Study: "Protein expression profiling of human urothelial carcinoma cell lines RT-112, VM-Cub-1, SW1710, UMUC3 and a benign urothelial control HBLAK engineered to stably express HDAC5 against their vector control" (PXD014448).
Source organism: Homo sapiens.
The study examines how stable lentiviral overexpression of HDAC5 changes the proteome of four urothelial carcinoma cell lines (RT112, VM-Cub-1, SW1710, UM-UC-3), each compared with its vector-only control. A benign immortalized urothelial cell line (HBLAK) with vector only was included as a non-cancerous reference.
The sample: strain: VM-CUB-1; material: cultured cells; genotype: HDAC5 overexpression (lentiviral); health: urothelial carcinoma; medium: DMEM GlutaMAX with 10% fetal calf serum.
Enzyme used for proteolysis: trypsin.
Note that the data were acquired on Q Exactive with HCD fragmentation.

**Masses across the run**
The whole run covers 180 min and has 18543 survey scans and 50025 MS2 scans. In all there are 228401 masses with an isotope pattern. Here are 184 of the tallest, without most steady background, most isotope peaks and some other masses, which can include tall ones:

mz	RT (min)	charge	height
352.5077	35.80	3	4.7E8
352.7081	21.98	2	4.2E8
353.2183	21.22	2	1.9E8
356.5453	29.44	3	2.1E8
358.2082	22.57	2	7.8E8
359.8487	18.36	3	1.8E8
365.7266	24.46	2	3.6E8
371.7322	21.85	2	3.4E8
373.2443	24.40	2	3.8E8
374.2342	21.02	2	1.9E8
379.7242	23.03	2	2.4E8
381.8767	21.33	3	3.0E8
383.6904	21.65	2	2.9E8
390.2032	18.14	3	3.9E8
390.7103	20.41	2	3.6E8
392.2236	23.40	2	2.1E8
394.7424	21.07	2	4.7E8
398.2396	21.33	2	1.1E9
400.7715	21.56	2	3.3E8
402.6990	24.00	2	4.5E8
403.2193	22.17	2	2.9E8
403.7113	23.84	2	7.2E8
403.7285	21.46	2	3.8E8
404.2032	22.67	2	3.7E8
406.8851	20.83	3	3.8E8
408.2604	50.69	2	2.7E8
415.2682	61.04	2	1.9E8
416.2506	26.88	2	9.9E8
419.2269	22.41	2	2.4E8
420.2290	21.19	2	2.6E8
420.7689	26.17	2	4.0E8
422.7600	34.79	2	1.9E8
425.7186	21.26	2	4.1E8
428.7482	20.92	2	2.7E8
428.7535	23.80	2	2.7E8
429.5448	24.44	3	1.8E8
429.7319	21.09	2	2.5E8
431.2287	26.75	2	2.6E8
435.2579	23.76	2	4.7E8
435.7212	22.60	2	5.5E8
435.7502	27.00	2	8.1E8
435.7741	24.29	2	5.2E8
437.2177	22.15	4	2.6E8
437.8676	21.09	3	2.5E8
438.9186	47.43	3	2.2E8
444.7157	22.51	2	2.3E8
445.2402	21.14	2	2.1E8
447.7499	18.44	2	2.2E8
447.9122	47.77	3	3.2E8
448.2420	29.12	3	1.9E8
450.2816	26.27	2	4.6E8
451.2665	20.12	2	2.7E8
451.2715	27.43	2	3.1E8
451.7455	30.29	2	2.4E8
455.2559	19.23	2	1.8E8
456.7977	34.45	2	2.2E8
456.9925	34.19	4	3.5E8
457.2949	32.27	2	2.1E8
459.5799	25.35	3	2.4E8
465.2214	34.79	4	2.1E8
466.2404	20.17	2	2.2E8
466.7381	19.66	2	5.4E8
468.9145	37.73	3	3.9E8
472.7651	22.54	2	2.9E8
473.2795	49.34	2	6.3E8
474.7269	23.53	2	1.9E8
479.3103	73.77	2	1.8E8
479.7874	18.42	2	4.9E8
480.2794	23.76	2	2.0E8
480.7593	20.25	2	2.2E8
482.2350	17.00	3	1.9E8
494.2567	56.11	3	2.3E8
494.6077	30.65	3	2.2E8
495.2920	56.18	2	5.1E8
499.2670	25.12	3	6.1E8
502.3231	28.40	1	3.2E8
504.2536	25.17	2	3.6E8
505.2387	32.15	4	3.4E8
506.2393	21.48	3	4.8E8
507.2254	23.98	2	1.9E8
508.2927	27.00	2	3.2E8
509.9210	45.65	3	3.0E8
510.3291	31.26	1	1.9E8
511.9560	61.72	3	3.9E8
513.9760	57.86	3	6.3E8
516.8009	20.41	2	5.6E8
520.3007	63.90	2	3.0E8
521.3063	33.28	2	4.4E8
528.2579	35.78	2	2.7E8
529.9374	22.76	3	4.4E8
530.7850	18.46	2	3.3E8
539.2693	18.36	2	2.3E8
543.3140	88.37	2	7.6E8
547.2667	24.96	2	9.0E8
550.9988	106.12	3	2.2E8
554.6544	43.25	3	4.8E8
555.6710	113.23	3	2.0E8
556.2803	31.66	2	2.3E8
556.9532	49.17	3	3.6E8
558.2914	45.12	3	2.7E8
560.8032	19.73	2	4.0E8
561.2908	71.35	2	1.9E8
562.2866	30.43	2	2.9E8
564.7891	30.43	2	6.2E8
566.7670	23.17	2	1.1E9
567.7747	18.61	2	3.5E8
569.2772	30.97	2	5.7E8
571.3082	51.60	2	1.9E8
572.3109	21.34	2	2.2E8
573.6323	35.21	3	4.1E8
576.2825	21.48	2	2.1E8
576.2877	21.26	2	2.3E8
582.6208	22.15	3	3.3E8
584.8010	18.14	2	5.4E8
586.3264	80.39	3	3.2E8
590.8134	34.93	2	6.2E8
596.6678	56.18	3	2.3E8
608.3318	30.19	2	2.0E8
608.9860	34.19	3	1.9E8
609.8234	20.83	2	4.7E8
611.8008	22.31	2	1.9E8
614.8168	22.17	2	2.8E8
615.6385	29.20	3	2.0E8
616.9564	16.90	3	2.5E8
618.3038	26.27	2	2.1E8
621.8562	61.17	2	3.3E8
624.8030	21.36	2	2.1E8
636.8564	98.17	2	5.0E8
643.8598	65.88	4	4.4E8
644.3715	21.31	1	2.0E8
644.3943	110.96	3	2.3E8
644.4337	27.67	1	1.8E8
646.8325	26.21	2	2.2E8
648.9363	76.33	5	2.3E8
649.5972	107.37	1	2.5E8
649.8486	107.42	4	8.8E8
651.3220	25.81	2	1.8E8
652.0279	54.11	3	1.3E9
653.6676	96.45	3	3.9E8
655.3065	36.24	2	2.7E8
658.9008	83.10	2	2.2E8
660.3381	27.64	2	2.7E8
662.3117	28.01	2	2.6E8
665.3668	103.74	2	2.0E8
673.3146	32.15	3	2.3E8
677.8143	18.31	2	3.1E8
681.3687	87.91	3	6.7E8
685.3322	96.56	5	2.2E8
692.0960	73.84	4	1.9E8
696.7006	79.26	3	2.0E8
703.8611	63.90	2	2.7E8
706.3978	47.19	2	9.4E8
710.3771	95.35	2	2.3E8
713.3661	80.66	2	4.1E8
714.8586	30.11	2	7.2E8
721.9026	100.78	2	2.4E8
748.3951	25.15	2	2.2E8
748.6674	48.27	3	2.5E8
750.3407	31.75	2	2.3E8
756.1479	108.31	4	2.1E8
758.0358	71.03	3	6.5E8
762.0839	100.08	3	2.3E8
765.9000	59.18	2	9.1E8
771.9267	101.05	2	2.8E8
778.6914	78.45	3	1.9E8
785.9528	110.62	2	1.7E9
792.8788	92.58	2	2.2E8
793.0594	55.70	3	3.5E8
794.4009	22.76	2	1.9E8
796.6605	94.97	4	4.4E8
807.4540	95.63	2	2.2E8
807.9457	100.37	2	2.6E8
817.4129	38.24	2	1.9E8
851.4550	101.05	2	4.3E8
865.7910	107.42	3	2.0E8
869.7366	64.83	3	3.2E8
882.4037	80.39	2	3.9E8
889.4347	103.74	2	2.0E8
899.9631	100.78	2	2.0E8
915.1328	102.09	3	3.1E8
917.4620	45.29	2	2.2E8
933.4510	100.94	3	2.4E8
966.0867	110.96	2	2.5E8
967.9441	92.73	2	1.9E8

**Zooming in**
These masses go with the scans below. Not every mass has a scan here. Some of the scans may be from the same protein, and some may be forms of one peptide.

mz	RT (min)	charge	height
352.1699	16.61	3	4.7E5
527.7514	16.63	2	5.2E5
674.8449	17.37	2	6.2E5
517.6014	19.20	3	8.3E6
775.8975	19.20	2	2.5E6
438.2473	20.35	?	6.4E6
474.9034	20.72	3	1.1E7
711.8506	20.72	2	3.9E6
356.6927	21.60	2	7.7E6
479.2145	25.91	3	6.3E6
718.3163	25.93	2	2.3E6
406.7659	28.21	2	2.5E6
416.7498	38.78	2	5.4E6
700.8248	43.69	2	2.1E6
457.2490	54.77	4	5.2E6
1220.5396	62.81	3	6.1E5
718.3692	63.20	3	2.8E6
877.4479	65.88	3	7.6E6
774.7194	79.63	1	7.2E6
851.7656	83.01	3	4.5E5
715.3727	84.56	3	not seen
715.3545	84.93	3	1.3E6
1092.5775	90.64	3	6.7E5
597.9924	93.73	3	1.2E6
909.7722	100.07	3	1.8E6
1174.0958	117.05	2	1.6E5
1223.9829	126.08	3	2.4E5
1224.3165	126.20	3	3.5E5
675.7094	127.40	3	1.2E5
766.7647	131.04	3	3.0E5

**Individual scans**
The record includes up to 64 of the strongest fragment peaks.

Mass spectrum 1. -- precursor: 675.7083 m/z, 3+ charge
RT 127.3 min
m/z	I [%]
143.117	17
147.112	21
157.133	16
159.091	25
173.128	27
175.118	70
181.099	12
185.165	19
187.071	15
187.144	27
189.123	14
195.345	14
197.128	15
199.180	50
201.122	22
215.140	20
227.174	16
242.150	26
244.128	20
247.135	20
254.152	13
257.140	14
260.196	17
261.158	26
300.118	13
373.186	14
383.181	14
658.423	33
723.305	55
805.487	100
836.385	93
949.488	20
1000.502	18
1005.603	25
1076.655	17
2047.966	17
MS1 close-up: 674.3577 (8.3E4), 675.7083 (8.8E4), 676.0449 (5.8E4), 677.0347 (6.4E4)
Explained peaks: y1 at 175.118, y6 at 658.423, y7 at 805.487, y9 at 1005.603, y10 at 1076.655, b6 at 723.305, b7 at 836.385, b8 at 949.488, int(SI-CO) at 173.128, int(IL-CO) at 199.180, int(SI) at 201.122, int(IL) at 227.174, int(IF) at 261.158
Top hit: NHLDENILASIFGSLLLR
Probability correct: 0.90
Source protein: Type II inositol 1,4,5-trisphosphate 5-phosphatase (INPP5B, P32019)

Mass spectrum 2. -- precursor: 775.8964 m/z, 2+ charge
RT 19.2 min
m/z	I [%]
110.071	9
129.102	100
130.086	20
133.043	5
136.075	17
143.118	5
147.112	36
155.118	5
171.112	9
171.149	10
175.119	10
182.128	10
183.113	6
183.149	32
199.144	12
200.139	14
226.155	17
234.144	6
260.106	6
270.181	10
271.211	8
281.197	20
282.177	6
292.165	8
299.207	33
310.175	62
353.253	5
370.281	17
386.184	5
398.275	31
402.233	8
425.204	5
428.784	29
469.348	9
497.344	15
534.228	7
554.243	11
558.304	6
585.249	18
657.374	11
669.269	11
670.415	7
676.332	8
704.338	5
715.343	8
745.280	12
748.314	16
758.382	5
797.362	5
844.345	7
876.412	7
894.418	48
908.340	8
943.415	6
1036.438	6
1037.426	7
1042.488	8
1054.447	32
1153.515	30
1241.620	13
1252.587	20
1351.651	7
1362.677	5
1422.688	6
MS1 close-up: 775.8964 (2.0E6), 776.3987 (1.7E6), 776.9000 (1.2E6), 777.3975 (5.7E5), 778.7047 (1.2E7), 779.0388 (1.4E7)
Explained peaks: y1 at 147.112, y2 at 310.175, y3 at 425.204, y4 at 554.243, y5 at 669.269, y6 at 797.362, y7 at 894.418, y8 at 1054.447, y9 at 1153.515, y10 at 1252.587, y11 at 1351.651, y11²⁺ at 676.332, y12 at 1422.688, b2 at 200.139, b3 at 299.207, b4 at 398.275, b5 at 497.344, b6 at 657.374, b11 at 1241.620, y1-H2O at 129.102, y1-NH3 at 130.086, y2-H2O at 292.165, y7-H2O at 876.412, y8-H2O at 1036.438, y8-NH3 at 1037.426, b2-H2O at 182.128, b2-NH3 at 183.113, b3-H2O at 281.197, b3-NH3 at 282.177, a3 at 271.211, a4 at 370.281, a5 at 469.348, int(AV-CO) at 143.118, int(AV) at 171.112, int(VV-CO) at 171.149, int(VV) at 199.144, int(PK) at 226.155, int(VC(cam)) at 260.106, int(AVV) at 270.181, int(C(cam)PK) at 386.184, int(PKDED) at 585.249, int(PKDEDY) at 748.314, imm(C(cam)) at 133.043, imm(Y) at 136.075
Top hit: KAVVVC(cam)PKDEDYK
Probability correct: 0.99
Source protein: Heterogeneous nuclear ribonucleoprotein U (HNRNPU, Q00839)

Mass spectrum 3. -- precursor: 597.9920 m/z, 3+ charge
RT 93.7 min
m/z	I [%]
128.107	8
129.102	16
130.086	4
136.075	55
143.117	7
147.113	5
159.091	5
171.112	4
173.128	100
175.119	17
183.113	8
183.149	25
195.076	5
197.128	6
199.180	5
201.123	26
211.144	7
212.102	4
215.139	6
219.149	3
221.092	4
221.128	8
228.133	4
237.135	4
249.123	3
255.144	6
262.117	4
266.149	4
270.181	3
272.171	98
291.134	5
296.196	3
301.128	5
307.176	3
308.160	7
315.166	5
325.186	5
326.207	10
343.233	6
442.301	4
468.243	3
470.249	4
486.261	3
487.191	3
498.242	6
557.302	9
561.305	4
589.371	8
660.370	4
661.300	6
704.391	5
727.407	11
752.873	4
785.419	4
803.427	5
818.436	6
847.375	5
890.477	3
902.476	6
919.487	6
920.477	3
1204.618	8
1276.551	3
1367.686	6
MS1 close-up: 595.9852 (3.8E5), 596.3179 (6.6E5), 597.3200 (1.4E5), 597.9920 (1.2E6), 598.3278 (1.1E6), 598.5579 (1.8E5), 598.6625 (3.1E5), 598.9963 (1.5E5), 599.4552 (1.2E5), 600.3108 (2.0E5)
Explained peaks: y1 at 175.119, y2 at 272.171, y5 at 557.302, y7 at 727.407, y8 at 890.477, b4 at 486.261, b7 at 803.427, y2-NH3 at 255.144, b4-H2O at 468.243, b7-H2O at 785.419, a2 at 215.139, a3 at 343.233, imm(Y) at 136.075
Top hit: EIKDVFAVYGIAVDPR
Probability correct: 0.90
Source protein: DNA-directed RNA polymerase I subunit RPA1 (POLR1A, O95602)

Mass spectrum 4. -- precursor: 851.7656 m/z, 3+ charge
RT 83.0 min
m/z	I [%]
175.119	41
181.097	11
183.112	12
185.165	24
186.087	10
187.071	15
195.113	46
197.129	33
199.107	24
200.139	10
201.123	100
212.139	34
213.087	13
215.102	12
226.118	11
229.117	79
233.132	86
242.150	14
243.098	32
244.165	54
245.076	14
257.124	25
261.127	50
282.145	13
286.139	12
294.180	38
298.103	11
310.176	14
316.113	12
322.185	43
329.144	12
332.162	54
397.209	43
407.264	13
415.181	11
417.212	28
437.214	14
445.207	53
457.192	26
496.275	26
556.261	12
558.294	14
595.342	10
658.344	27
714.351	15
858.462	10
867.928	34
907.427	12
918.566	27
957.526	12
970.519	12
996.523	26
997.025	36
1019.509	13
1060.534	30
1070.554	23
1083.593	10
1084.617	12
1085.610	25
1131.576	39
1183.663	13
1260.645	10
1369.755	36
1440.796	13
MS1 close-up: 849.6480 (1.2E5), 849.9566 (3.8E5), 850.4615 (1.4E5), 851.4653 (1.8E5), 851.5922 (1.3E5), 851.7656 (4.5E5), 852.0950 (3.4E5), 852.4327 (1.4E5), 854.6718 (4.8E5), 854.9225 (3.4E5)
Explained peaks: y2 at 310.176, y3 at 397.209, y3²⁺ at 199.107, y4 at 496.275, y5 at 595.342, y8 at 918.566, y17²⁺ at 996.523, b2 at 229.117, b3 at 286.139, b4 at 415.181, a2 at 201.123, int(EGE-H2O) at 298.103, int(EGE) at 316.113, int(PTEE) at 457.192, int(PTEEV) at 556.261, y17²⁺ M+1 at 997.025
Top hit: VEGEFPTEEVTC(cam)KEPILVVSYK
Probability correct: 0.90
Source protein: Pseudouridylate synthase RPUSD2 (RPUSD2, Q8IZ73)

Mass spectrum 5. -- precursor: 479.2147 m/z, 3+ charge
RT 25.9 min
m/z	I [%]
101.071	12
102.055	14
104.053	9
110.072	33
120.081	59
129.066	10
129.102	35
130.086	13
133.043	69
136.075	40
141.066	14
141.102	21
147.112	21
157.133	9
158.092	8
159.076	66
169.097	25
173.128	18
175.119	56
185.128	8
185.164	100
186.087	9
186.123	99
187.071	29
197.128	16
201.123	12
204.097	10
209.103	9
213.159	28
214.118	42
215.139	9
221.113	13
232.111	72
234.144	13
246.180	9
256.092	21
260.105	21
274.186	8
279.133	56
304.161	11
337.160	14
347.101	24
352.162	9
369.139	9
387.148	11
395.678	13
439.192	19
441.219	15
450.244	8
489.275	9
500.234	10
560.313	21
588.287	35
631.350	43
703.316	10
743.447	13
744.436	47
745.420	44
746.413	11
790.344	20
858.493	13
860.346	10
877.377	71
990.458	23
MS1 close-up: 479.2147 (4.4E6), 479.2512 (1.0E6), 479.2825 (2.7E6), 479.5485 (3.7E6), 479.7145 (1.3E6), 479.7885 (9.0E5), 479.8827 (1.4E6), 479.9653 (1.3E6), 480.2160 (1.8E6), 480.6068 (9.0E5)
Explained peaks: y1 at 175.119, y2 at 304.161, y3 at 441.219, y3²⁺ at 221.113, y4 at 588.287, y5 at 703.316, y5²⁺ at 352.162, y6 at 790.344, y6²⁺ at 395.678, y7 at 877.377, y7²⁺ at 439.192, y8 at 990.458, b2 at 187.071, b3 at 347.101, y1-NH3 at 158.092, y7-NH3 at 860.346, a2 at 159.076, imm(E) at 102.055, imm(H) at 110.072, imm(F) at 120.081, imm(C(cam)) at 133.043
Top hit: DAC(cam)VISSDFHER
Probability correct: 0.99
Source protein: Transmembrane 9 superfamily member 2 (TM9SF2, Q99805)

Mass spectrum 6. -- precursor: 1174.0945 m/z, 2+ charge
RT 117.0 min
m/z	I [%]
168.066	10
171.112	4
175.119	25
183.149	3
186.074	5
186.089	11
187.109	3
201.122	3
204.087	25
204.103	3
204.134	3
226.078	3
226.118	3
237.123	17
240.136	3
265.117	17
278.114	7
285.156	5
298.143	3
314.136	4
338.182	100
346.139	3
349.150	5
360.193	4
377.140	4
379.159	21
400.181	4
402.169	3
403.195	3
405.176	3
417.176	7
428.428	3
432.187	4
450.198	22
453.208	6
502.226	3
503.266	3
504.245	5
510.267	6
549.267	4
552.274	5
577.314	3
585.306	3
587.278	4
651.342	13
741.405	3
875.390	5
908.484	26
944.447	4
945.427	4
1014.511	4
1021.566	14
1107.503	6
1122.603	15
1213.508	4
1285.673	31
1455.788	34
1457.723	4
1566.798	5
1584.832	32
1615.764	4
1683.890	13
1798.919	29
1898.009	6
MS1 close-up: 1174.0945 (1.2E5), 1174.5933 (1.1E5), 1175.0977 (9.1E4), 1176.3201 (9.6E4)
Explained peaks: y1 at 175.119, y2 at 338.182, y3 at 453.208, y4 at 552.274, y5 at 651.342, y8 at 908.484, y9 at 1021.566, y10 at 1122.603, y11 at 1285.673, y13 at 1455.788, y14 at 1584.832, y15 at 1683.890, y16 at 1798.919, y17 at 1898.009, b2 at 265.117, b3 at 379.159, b4 at 450.198, b5 at 549.267, y14-H2O at 1566.798, b4-H2O at 432.187, b8-NH3 at 875.390, a2 at 237.123, int(AV) at 171.112, int(NA) at 186.089, int(TV) at 201.122, int(YN) at 278.114, int(NAV) at 285.156, int(YNA) at 349.150, int(NAVD) at 400.181
Top hit: TYNAVDVEGLYTLGTVVVDYR
Probability correct: 0.99
Source protein: Clustered mitochondria protein homolog (CLUH, O75153)

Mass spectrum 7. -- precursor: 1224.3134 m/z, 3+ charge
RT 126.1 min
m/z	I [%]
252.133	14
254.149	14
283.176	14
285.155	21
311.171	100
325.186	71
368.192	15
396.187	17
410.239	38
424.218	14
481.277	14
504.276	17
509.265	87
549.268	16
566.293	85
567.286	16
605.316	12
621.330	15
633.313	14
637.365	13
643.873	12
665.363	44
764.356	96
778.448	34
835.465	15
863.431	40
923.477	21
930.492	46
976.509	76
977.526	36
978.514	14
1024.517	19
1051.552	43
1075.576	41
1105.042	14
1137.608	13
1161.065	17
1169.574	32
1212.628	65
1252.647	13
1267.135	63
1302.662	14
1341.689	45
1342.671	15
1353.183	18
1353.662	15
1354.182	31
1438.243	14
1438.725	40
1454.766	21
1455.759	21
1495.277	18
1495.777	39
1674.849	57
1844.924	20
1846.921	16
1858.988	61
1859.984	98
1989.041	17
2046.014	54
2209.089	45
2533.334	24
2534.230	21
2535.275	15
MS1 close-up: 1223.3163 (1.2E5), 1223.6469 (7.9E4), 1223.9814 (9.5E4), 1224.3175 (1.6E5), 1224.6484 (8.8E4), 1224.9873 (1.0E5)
Explained peaks: y4 at 504.276, y5 at 633.313, y6 at 764.356, y7 at 863.431, y8 at 976.509, y9 at 1075.576, y10 at 1212.628, y11 at 1341.689, y12 at 1454.766, y14 at 1674.849, y16 at 1844.924, y18 at 1989.041, y19 at 2046.014, y20 at 2209.089, y20²⁺ at 1105.042, y23²⁺ at 1267.135, y24²⁺ at 1302.662, y25²⁺ at 1353.183, y27²⁺ at 1438.243, b4-NH3 at 396.187, b5-NH3 at 509.265, b6-NH3 at 566.293, b7-NH3 at 665.363, b8-NH3 at 778.448, b9-NH3 at 835.465, int(LGN) at 285.155, int(PVQ) at 325.186, y12 M+1 at 1455.759
Top hit: QLGNLGVLGITAPVQYGGSGLGYLEHVLVMEEISR at M+1
Probability correct: 0.60
Other candidates: Q(deam)LGNLGVLGITAPVQYGGSGLGYLEHVLVMEEISR [0.15]; QLGN(deam)LGVLGITAPVQYGGSGLGYLEHVLVMEEISR [0.10]
Source protein: Isovaleryl-CoA dehydrogenase, mitochondrial (IVD, P26440)

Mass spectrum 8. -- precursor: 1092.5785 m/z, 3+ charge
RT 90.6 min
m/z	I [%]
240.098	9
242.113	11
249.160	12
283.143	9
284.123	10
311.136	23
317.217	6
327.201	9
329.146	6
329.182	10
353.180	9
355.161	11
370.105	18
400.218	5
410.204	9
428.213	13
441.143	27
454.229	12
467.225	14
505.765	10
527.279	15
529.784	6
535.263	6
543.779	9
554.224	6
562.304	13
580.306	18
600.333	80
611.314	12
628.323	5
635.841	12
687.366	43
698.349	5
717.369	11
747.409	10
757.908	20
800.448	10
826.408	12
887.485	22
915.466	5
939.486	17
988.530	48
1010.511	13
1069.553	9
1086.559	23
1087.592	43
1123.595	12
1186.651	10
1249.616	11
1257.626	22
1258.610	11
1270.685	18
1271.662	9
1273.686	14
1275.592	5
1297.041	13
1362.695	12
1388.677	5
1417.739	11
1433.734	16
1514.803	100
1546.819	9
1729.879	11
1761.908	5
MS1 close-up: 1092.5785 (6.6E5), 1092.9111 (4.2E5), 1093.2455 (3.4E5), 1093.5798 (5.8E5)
Explained peaks: y3 at 317.217, y6 at 600.333, y7 at 687.366, y8 at 800.448, y9 at 887.485, y10 at 988.530, y11 at 1087.592, y12 at 1186.651, y13 at 1273.686, y15 at 1417.739, y16 at 1514.803, y16²⁺ at 757.908, y18 at 1729.879, b9 at 1010.511, b9²⁺ at 505.765, b10 at 1123.595, b10²⁺ at 562.304, b11 at 1270.685, b11²⁺ at 635.841, b12 at 1433.734, b12²⁺ at 717.369, b13 at 1546.819, b15 at 1761.908, p-H2O³⁺ at 1086.559, int(PGS) at 242.113, int(FY-CO) at 283.143, int(PGE) at 284.123, int(FY) at 311.136, int(PTK) at 327.201, int(PGSS) at 329.146, int(ISQ) at 329.182, int(PGEA) at 355.161, int(PGSSV) at 428.213, int(PGEAV) at 454.229, int(PGSSVV) at 527.279, int(PTKNEQ) at 698.349
Top hit: IAPTKNEQQLFYISQPGSSVVTSLSPGEAVK
Probability correct: 0.99
Source protein: Double-strand break repair protein MRE11 (MRE11, P49959)

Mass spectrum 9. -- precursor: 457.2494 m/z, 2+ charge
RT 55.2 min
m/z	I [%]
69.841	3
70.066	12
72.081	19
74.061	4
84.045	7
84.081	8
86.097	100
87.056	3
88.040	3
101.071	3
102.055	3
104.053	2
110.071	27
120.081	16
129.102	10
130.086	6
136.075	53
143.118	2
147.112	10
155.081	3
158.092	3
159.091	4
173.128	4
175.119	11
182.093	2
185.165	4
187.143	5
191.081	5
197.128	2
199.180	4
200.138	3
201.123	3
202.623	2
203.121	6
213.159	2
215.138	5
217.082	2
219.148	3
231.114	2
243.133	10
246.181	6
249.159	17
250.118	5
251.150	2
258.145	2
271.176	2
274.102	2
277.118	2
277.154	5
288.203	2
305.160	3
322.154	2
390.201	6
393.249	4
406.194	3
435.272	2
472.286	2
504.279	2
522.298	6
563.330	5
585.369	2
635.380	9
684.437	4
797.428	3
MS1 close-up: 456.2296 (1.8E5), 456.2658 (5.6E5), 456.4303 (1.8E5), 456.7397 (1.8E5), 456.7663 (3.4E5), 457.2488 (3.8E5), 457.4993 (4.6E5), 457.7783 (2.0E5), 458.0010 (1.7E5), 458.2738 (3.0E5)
Explained peaks: y1 at 175.119, y2 at 288.203, y3 at 435.272, b2 at 277.154, y1-NH3 at 158.092, y2-NH3 at 271.176, a2 at 249.159, imm(L/I) at 86.097, imm(M) at 104.053, imm(F) at 120.081, imm(Y) at 136.075
Top hit: YLMAFLR
Probability correct: 0.30
Source protein: Type II inositol 1,4,5-trisphosphate 5-phosphatase (INPP5B, P32019) (or a close relative), if the peptide is right

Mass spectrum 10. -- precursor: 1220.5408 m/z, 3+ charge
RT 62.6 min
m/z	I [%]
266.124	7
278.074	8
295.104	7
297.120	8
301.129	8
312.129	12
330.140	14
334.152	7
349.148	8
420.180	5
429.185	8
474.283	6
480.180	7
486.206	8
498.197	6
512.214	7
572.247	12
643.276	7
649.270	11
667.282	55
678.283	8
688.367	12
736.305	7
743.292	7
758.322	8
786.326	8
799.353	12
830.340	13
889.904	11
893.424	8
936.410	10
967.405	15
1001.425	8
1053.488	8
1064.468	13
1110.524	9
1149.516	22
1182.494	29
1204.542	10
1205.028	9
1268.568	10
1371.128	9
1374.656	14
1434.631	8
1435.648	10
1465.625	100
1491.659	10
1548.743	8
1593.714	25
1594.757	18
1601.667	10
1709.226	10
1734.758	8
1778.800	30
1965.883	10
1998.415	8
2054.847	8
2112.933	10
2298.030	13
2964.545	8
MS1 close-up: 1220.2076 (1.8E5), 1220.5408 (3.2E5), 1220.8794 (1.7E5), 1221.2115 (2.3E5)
Explained peaks: y5 at 667.282, y6 at 830.340, y7 at 967.405, y9 at 1182.494, y11 at 1465.625, y12 at 1593.714, y14 at 1778.800, y14²⁺ at 889.904, y18 at 2298.030, y18²⁺ at 1149.516, y22²⁺ at 1434.631, y23²⁺ at 1491.659, b3 at 330.140, b6 at 678.283, y4-H2O at 512.214, y19-H2O²⁺ at 1204.542, y19-NH3²⁺ at 1205.028, y20-H2O²⁺ at 1268.568, b3-H2O at 312.129, b5-NH3 at 498.197, int(QH) at 266.124, int(HY) at 301.129, int(FW) at 334.152, int(QGY) at 349.148, int(NQW) at 429.185, int(YHQG) at 486.206, int(PWSQHY) at 799.353
Top hit: NQSQGYNQWQQGQ(deam)FWGQKPWSQHYHQGYY
Probability correct: 0.60
Source protein: Heterogeneous nuclear ribonucleoprotein U (HNRNPU, Q00839), if the peptide is right

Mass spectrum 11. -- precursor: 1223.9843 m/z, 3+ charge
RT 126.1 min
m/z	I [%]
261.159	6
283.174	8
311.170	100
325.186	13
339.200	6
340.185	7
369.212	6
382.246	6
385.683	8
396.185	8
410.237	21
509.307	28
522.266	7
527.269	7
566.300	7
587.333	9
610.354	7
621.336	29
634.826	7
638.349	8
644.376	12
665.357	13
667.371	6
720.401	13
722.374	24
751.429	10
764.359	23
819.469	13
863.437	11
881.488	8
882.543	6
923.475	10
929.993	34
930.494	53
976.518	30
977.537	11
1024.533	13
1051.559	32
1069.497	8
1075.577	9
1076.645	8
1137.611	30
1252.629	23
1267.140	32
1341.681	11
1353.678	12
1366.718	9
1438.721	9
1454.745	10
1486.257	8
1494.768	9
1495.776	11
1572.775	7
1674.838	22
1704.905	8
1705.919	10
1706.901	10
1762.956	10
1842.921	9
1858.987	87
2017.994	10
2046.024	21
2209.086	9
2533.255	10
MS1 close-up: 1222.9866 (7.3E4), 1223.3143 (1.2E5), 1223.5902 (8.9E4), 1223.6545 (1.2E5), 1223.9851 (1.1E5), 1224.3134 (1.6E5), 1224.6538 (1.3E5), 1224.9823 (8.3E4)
Explained peaks: y6 at 764.359, y7 at 863.437, y8 at 976.518, y9 at 1075.577, y11 at 1341.681, y12 at 1454.745, y14 at 1674.838, y19 at 2046.024, y20 at 2209.086, y23 at 2533.255, y23²⁺ at 1267.140, y28²⁺ at 1494.768, b33²⁺ at 1704.905, y28-NH3²⁺ at 1486.257, y33-H2O²⁺ at 1705.919, y34-NH3²⁺ at 1762.956, b4-NH3 at 396.185, b6-NH3 at 566.300, b7-NH3 at 665.357, int(PVQ) at 325.186, int(TAPV) at 369.212
Top hit: QLGNLGVLGITAPVQYGGSGLGYLEHVLVMEEISR
Probability correct: 0.90
Source protein: Isovaleryl-CoA dehydrogenase, mitochondrial (IVD, P26440)

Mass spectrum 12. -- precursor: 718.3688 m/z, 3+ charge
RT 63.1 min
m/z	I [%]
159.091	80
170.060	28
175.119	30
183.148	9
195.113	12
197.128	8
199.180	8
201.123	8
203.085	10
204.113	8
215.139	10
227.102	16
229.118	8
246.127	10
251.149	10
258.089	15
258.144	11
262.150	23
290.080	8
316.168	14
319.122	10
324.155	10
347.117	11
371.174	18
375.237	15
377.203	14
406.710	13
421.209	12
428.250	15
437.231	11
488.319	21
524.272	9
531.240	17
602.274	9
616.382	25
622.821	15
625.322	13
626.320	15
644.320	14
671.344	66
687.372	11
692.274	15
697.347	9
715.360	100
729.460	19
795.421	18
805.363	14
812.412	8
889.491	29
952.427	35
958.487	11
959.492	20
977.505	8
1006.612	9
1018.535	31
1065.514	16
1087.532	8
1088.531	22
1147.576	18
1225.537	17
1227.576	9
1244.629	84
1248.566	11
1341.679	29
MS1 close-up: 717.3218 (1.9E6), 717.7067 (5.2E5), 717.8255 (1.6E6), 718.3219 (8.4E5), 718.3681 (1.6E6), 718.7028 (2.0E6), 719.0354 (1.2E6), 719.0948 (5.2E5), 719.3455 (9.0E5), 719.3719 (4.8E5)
Explained peaks: y1 at 175.119, y2 at 262.150, y3 at 375.237, y4 at 488.319, y5 at 616.382, y6 at 729.460, y7 at 889.491, y8 at 1018.535, y9 at 1147.576, y10 at 1244.629, y10²⁺ at 622.821, y11 at 1341.679, y11²⁺ at 671.344, b5 at 531.240, b6 at 644.320, b7 at 715.360, b8 at 812.412, b8²⁺ at 406.710, b7-H2O at 697.347, int(PP) at 195.113, int(LS) at 201.123, int(PE) at 227.102, int(DI) at 229.118, int(EK) at 258.144, int(EC(cam)) at 290.080, int(PPE) at 324.155, int(PPPE) at 421.209, int(KDIA) at 428.250
Top hit: ASEKDIAPPPEEC(cam)LQLLSR
Probability correct: 0.99
Source protein: Nuclear pore complex protein Nup88 (NUP88, Q99567)
Further peaks fit a co-eluting peptide: WC(cam)EYGLTFTEK, charge 2, m/z 717.32; its peaks: b2 at 347.117, y3 at 377.203, y4 at 524.272, y5 at 625.322, y7 at 795.421, y8 at 958.487, y9 at 1087.532

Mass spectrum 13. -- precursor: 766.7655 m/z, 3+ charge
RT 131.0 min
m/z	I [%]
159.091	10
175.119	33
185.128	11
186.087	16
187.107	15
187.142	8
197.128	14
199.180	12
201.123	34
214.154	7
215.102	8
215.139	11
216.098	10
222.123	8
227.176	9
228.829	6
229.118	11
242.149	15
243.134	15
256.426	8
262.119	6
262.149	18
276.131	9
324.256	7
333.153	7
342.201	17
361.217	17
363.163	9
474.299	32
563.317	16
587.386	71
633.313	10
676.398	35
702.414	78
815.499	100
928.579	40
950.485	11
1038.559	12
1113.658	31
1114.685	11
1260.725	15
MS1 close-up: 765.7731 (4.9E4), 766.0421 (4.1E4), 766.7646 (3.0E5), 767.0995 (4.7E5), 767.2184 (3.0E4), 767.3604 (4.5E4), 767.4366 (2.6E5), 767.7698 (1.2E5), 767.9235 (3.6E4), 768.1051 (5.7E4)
Explained peaks: y1 at 175.119, y2 at 262.149, y3 at 361.217, y4 at 474.299, y5 at 587.386, y6 at 702.414, y7 at 815.499, y8 at 928.579, y10 at 1113.658, y11 at 1260.725, b5 at 563.317, b6 at 676.398, b9 at 1038.559, int(AI) at 185.128, int(GQ) at 186.087, int(VS) at 187.107, int(IL-CO) at 199.180, int(SL) at 201.123, int(QI-CO) at 214.154, int(SQ) at 216.098, int(IL) at 227.176, int(LD) at 229.118, int(QI) at 242.149, int(QF) at 276.131, int(QFG) at 333.153, int(ILD) at 342.201, int(FSQ) at 363.163
Top hit: KSLYAIFSQFGQILDILVSR
Probability correct: 0.99
Source protein: U1 small nuclear ribonucleoprotein A (SNRPA, P09012)

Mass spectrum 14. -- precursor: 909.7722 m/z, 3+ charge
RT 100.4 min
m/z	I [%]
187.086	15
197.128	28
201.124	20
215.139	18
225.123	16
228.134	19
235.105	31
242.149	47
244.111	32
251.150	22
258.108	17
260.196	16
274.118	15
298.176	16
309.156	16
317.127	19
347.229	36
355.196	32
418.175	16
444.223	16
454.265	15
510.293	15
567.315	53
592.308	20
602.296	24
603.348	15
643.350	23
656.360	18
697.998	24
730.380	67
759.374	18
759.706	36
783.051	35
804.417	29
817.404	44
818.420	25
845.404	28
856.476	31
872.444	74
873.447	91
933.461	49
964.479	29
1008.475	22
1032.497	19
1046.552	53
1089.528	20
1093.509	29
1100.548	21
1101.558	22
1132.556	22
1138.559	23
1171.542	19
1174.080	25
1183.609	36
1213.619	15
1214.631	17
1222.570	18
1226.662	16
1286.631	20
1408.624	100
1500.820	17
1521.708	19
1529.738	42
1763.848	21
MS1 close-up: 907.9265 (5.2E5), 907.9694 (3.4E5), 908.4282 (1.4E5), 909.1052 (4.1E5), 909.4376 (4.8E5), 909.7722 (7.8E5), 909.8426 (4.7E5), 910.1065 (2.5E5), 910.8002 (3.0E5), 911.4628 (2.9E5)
Explained peaks: none
Top hit: unknown

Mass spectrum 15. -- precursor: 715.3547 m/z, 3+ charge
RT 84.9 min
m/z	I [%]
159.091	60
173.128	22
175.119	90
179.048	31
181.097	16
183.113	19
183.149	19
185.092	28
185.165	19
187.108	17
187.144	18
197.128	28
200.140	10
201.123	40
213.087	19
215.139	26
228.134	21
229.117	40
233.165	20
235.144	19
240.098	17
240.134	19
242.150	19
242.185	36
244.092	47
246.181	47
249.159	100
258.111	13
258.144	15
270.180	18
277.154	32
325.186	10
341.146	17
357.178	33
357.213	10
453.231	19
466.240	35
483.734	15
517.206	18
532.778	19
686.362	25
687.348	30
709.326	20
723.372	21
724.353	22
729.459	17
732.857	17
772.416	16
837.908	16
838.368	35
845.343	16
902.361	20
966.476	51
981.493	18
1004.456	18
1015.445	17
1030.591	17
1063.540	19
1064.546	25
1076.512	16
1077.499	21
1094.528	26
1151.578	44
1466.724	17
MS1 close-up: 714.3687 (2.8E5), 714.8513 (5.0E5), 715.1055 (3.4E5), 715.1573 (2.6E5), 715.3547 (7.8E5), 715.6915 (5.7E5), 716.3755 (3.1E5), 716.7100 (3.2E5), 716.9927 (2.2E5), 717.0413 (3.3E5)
Explained peaks: y1 at 175.119, y3 at 466.240, y5 at 709.326, y6 at 838.368, y7²⁺ at 483.734, y8 at 1094.528, y11²⁺ at 732.857, b4 at 453.231, y8-H2O at 1076.512, y8-NH3 at 1077.499, y13-NH3²⁺ at 837.908, a2 at 197.128, int(LDQ) at 357.178
Top hit: (pyro)-QLLDQVEQIQKEQDYQR
Probability correct: 0.90
Source protein: Transmembrane emp24 domain-containing protein 4 (TMED4, Q7Z7H5)

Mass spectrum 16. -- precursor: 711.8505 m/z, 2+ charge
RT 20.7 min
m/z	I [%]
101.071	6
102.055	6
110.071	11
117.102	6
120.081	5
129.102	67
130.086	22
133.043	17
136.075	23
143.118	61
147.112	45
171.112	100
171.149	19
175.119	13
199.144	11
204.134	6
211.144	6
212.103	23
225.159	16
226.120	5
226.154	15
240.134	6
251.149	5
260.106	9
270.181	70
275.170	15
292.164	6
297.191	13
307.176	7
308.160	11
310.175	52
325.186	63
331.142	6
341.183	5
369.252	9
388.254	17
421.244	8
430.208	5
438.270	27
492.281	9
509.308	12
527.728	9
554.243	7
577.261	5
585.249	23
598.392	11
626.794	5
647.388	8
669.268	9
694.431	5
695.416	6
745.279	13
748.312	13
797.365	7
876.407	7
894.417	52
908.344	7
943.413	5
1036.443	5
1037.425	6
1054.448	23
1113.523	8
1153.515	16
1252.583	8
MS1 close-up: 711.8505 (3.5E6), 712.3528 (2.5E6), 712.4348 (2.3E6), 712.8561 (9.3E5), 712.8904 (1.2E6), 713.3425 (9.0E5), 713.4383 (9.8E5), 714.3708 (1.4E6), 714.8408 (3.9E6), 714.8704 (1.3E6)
Compared with scan 2, the neutral mass is about 128.09 Da lighter. Shared peaks include that scan's y2, y4, y5, y6, y7, y8, y9 and y10. Moved by the same mass: that scan's b3 to 171.112 (b2 here), b4 to 270.181 (b3 here), b5 to 369.252 (b4 here), b11 to 1113.523 (b10 here).
Explained peaks: y1 at 147.112, y2 at 310.175, y4 at 554.243, y5 at 669.268, y6 at 797.365, y7 at 894.417, y8 at 1054.448, y8²⁺ at 527.728, y9 at 1153.515, y9²⁺ at 577.261, y10 at 1252.583, y10²⁺ at 626.794, b2 at 171.112, b3 at 270.181, b4 at 369.252, b10 at 1113.523, y1-H2O at 129.102, y1-NH3 at 130.086, y2-H2O at 292.164, y7-H2O at 876.407, y8-H2O at 1036.443, y8-NH3 at 1037.425, a2 at 143.118, int(VV-CO) at 171.149, int(VV) at 199.144, int(PK) at 226.154, int(VC(cam)) at 260.106, int(PKD) at 341.183, int(PKDED) at 585.249, int(PKDEDY) at 748.312, imm(E) at 102.055, imm(C(cam)) at 133.043, imm(Y) at 136.075
Top hit: AVVVC(cam)PKDEDYK
Probability correct: 0.99
Source protein: Heterogeneous nuclear ribonucleoprotein U (HNRNPU, Q00839)

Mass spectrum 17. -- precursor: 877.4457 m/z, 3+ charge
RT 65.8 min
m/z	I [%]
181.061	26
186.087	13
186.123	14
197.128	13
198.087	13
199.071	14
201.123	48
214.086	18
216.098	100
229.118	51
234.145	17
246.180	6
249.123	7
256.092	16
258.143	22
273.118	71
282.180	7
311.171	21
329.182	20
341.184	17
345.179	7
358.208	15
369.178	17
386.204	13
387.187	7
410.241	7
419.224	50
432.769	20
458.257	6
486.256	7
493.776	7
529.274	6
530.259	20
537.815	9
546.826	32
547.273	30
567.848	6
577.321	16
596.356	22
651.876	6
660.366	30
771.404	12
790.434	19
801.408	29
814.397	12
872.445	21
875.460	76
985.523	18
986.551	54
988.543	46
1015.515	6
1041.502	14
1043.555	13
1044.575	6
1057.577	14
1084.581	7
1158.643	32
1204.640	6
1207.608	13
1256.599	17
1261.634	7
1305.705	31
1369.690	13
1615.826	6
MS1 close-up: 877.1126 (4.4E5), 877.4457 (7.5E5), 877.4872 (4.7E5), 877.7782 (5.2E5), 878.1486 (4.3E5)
Explained peaks: y2 at 234.145, y4 at 419.224, y6 at 660.366, y8 at 875.460, y9 at 988.543, y11 at 1158.643, y15 at 1615.826, y22²⁺ at 1207.608, b2 at 216.098, b3 at 273.118, b4 at 386.204, b11 at 1256.599, y3-NH3 at 345.179, y5-H2O at 529.274, y5-NH3 at 530.259, y7-NH3 at 771.404, y9-NH3²⁺ at 486.256, b2-H2O at 198.087, b2-NH3 at 199.071, b3-NH3 at 256.092, b4-NH3 at 369.178, a4 at 358.208, int(QG) at 186.087, int(LS) at 201.123, int(GLS) at 258.143, int(LSQ-H2O) at 311.171, int(LSQ) at 329.182
Top hit: SQGLSQLYHNQSQGLLSQLQGQSK at M+1
Probability correct: 0.55
Other candidates: SQGLSQLYHNQSQ(deam)GLLSQLQGQSK [0.25]; SQGLSQLYHN(deam)QSQGLLSQLQGQSK [0.05]
Source protein: Eukaryotic translation initiation factor 4 gamma 2 (EIF4G2, P78344)

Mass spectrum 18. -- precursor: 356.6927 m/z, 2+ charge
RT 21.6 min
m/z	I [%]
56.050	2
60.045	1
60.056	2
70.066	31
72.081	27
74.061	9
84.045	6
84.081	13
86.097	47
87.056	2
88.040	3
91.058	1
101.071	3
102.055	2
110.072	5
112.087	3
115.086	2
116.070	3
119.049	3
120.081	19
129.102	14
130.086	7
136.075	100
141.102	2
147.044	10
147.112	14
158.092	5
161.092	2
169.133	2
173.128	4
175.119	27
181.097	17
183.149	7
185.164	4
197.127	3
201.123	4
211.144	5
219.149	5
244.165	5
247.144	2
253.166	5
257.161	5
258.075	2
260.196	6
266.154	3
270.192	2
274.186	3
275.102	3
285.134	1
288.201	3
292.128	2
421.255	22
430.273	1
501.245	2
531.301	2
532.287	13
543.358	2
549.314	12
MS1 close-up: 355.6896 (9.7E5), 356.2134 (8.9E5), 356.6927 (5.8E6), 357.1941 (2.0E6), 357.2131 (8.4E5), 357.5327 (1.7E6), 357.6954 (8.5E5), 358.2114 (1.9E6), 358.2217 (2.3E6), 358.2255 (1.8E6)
Explained peaks: y1 at 175.119, y1-NH3 at 158.092, b2-H2O at 181.097, a1 at 74.061, imm(P) at 70.066, imm(Q-NH3) at 84.045, imm(Q) at 101.071, imm(R-NH3) at 112.087
Top hit: TPQGPGR
Probability correct: 0.60
Source protein: Anion exchange protein 2 (SLC4A2, P04920), if the peptide is right

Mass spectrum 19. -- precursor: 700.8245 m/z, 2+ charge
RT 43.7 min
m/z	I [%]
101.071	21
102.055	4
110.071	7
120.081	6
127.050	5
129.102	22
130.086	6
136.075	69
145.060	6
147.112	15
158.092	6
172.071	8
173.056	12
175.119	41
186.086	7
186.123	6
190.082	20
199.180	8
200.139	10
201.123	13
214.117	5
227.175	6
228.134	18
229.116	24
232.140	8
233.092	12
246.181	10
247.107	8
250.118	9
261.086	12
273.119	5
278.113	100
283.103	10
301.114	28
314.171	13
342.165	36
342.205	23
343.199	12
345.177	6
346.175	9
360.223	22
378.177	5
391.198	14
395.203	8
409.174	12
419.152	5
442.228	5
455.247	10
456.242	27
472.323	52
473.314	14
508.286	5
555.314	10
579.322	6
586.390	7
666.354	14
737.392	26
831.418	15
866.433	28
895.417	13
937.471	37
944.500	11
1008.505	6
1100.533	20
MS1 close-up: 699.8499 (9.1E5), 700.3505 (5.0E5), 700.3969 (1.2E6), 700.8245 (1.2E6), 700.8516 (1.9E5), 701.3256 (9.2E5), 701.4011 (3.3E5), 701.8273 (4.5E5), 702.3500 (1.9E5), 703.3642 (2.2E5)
Explained peaks: y1 at 175.119, y2 at 232.140, y3 at 395.203, y4 at 508.286, y5 at 579.322, y6 at 666.354, y7 at 737.392, y8 at 866.433, y9 at 937.471, y10 at 1100.533, b2 at 173.056, b3 at 301.114, y1-NH3 at 158.092, y3-NH3 at 378.177, b3-H2O at 283.103, a2 at 145.060, a3 at 273.119, int(ASAL) at 343.199, imm(Q) at 101.071, imm(E) at 102.055, imm(Y) at 136.075
Top hit: N(deam)GQYAEASALYGR
Probability correct: 0.95
Source protein: Mitochondrial import receptor subunit TOM34 (TOMM34, Q15785)

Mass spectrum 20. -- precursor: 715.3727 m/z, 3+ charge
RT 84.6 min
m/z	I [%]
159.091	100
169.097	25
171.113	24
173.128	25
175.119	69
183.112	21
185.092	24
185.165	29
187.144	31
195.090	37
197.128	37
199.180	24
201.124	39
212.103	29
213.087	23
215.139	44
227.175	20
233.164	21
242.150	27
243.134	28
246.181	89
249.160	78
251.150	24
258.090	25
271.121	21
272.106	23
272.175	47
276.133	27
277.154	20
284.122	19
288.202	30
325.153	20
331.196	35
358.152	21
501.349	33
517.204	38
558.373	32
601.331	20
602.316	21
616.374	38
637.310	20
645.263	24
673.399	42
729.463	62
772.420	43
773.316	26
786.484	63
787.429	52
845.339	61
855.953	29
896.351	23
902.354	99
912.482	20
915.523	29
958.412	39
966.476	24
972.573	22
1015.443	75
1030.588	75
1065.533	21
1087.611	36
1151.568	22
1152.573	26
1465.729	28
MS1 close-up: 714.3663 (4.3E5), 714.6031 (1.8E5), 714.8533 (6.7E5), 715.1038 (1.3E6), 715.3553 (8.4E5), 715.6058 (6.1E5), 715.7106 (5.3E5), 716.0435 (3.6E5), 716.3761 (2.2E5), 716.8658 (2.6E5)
Explained peaks: y4 at 501.349, y5 at 673.399, y6 at 786.484, y8 at 972.573, y9 at 1087.611, b2 at 195.090, b3 at 358.152, b6 at 645.263, b8 at 845.339, b9 at 958.412
Top hit: GHYTEGAELVDSVLD(cam)VVRK
Probability correct: 0.35
Other candidates: GHYTE(cam)GAELVDSVLDVVRK [0.20]; GHYTEGAELVDSVLDVVRK(cam) [0.10]
Source protein: Tubulin beta chain (TUBB, P07437) (or a close relative), if the peptide is right

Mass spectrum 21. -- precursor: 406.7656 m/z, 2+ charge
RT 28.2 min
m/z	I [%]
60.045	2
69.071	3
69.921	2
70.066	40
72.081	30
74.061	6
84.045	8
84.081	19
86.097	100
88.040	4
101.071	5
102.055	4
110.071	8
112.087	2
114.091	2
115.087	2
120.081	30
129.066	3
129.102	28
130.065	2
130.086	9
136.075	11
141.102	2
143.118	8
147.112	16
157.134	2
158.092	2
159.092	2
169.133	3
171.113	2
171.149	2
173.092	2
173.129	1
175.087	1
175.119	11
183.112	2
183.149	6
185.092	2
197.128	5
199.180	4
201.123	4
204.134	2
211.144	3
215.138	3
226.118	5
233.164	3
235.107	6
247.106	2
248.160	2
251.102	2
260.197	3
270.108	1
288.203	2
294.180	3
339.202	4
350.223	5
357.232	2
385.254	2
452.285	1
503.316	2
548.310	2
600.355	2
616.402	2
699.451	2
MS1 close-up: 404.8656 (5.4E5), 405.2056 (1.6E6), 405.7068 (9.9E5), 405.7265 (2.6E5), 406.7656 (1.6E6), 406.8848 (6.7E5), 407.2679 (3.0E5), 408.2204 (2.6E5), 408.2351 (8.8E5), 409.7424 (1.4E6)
Explained peaks: y1 at 147.112, y2 at 248.160, y6²⁺ at 350.223, b2 at 211.144, b3 at 339.202, b4 at 452.285, y1-H2O at 129.102, y1-NH3 at 130.086, a2 at 183.149, int(LT-H2O) at 197.128, int(LT) at 215.138, int(PQ) at 226.118, imm(P) at 70.066, imm(T) at 74.061, imm(Q-NH3) at 84.045, imm(K-NH3) at 84.081, imm(L/I) at 86.097, imm(Q) at 101.071
Top hit: IPQILTK
Probability correct: 0.85
Other candidates: VPLGSVIK [0.05]
Source protein: Damage-control phosphatase ARMT1 (ARMT1, Q9H993)

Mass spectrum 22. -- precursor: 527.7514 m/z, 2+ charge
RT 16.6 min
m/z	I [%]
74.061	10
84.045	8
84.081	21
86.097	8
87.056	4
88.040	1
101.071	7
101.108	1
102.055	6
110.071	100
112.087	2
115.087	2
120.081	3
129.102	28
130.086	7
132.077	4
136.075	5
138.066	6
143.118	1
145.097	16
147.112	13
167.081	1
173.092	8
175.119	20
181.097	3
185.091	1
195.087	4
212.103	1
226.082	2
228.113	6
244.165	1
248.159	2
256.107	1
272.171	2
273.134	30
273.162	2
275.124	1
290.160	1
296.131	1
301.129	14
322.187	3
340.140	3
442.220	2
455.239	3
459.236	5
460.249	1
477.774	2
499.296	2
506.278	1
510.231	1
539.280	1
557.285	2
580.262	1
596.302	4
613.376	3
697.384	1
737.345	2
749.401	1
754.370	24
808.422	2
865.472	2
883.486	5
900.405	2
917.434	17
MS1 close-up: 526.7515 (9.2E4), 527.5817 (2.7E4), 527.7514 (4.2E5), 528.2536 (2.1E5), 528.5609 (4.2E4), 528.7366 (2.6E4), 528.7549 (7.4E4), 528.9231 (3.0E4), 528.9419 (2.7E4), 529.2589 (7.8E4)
Explained peaks: y1 at 175.119, y2 at 322.187, y4 at 596.302, y6 at 754.370, y7 at 917.434, b2 at 301.129, y3-NH3 at 442.220, y6-NH3 at 737.345, y7-NH3 at 900.405, b3-H2O at 340.140, a2 at 273.134, int(HH) at 275.124, imm(T) at 74.061, imm(H) at 110.071, imm(R-NH3) at 112.087, imm(F) at 120.081, imm(Y) at 136.075
Top hit: HYGTHHFR
Probability correct: 0.99
Source protein: Transducin beta-like protein 3 (TBL3, Q12788)

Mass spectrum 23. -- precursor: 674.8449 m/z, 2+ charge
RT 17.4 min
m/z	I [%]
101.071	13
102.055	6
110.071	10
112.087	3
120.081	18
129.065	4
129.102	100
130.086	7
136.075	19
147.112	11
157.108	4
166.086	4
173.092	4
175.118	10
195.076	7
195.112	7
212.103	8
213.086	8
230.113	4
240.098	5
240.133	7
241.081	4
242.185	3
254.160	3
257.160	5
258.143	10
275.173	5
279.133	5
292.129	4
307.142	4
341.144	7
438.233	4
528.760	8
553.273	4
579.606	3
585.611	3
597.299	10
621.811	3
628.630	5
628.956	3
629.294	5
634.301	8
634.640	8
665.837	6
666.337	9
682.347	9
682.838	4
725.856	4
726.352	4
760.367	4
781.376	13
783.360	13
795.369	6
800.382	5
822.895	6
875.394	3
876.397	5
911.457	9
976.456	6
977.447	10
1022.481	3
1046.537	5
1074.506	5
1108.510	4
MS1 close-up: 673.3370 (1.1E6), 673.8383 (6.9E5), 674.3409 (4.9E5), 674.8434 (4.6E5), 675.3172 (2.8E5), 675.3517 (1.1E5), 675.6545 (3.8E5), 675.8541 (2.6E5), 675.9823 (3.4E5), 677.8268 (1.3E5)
Explained peaks: y1 at 147.112, y2 at 275.173, y3 at 438.233, b2 at 254.160, b5 at 597.299, b7 at 783.360, b8 at 911.457, y1-H2O at 129.102, y1-NH3 at 130.086, y2-H2O at 257.160, y2-NH3 at 258.143, b9-H2O²⁺ at 528.760, p-H2O²⁺ at 665.837, p-NH3²⁺ at 666.337, imm(Q) at 101.071, imm(E) at 102.055, imm(R-NH3) at 112.087, imm(Y) at 136.075
Top hit: RPEVDGEKYQK
Probability correct: 0.99
Source protein: Small ribosomal subunit protein bS1m (MRPS28, Q9Y2Q9)

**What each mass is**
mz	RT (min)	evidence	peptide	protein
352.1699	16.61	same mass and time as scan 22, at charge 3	HYGTHHFR	TBL3
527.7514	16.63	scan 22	HYGTHHFR	TBL3
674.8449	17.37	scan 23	RPEVDGEKYQK	MRPS28
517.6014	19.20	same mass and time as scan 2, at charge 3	KAVVVC(cam)PKDEDYK	HNRNPU
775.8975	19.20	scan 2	KAVVVC(cam)PKDEDYK	HNRNPU
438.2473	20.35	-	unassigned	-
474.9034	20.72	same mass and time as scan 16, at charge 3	AVVVC(cam)PKDEDYK	HNRNPU
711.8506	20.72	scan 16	AVVVC(cam)PKDEDYK	HNRNPU
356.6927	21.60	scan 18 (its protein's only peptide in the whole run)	TPQGPGR (uncertain)	SLC4A2, if the peptide is right (rests on one peptide)
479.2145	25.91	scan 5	DAC(cam)VISSDFHER	TM9SF2
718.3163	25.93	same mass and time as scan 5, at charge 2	DAC(cam)VISSDFHER	TM9SF2
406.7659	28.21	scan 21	IPQILTK	ARMT1
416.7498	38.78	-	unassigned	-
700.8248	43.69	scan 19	N(deam)GQYAEASALYGR	TOMM34
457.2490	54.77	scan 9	YLMAFLR (only a guess)	INPP5B (or a close relative), if the peptide is right
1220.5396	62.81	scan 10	NQSQGYNQWQQGQ(deam)FWGQKPWSQHYHQGYY (uncertain)	HNRNPU, if the peptide is right
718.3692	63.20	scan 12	ASEKDIAPPPEEC(cam)LQLLSR	NUP88
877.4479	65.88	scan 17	SQGLSQLYHNQSQGLLSQLQGQSK at M+1 (modification uncertain)	EIF4G2
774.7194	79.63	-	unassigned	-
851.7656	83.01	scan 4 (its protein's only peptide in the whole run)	VEGEFPTEEVTC(cam)KEPILVVSYK	RPUSD2 (rests on one peptide)
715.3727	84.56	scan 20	GHYTEGAELVDSVLD(cam)VVRK (only a guess)	TUBB (or a close relative), if the peptide is right
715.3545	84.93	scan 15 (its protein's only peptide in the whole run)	(pyro)-QLLDQVEQIQKEQDYQR	TMED4 (rests on one peptide)
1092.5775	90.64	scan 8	IAPTKNEQQLFYISQPGSSVVTSLSPGEAVK	MRE11
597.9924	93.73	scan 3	EIKDVFAVYGIAVDPR	POLR1A
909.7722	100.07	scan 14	unassigned	-
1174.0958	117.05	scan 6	TYNAVDVEGLYTLGTVVVDYR	CLUH
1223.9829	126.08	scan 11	QLGNLGVLGITAPVQYGGSGLGYLEHVLVMEEISR	IVD
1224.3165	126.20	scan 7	QLGNLGVLGITAPVQYGGSGLGYLEHVLVMEEISR at M+1 (modification uncertain)	IVD
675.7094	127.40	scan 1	NHLDENILASIFGSLLLR	INPP5B
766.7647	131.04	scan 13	KSLYAIFSQFGQILDILVSR	SNRPA

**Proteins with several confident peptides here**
- Scans 2 and 16: 2 peptides of Heterogeneous nuclear ribonucleoprotein U (HNRNPU, Q00839). These scans cover residues 602-614 of its 825 residues. Scan 10 may belong here too.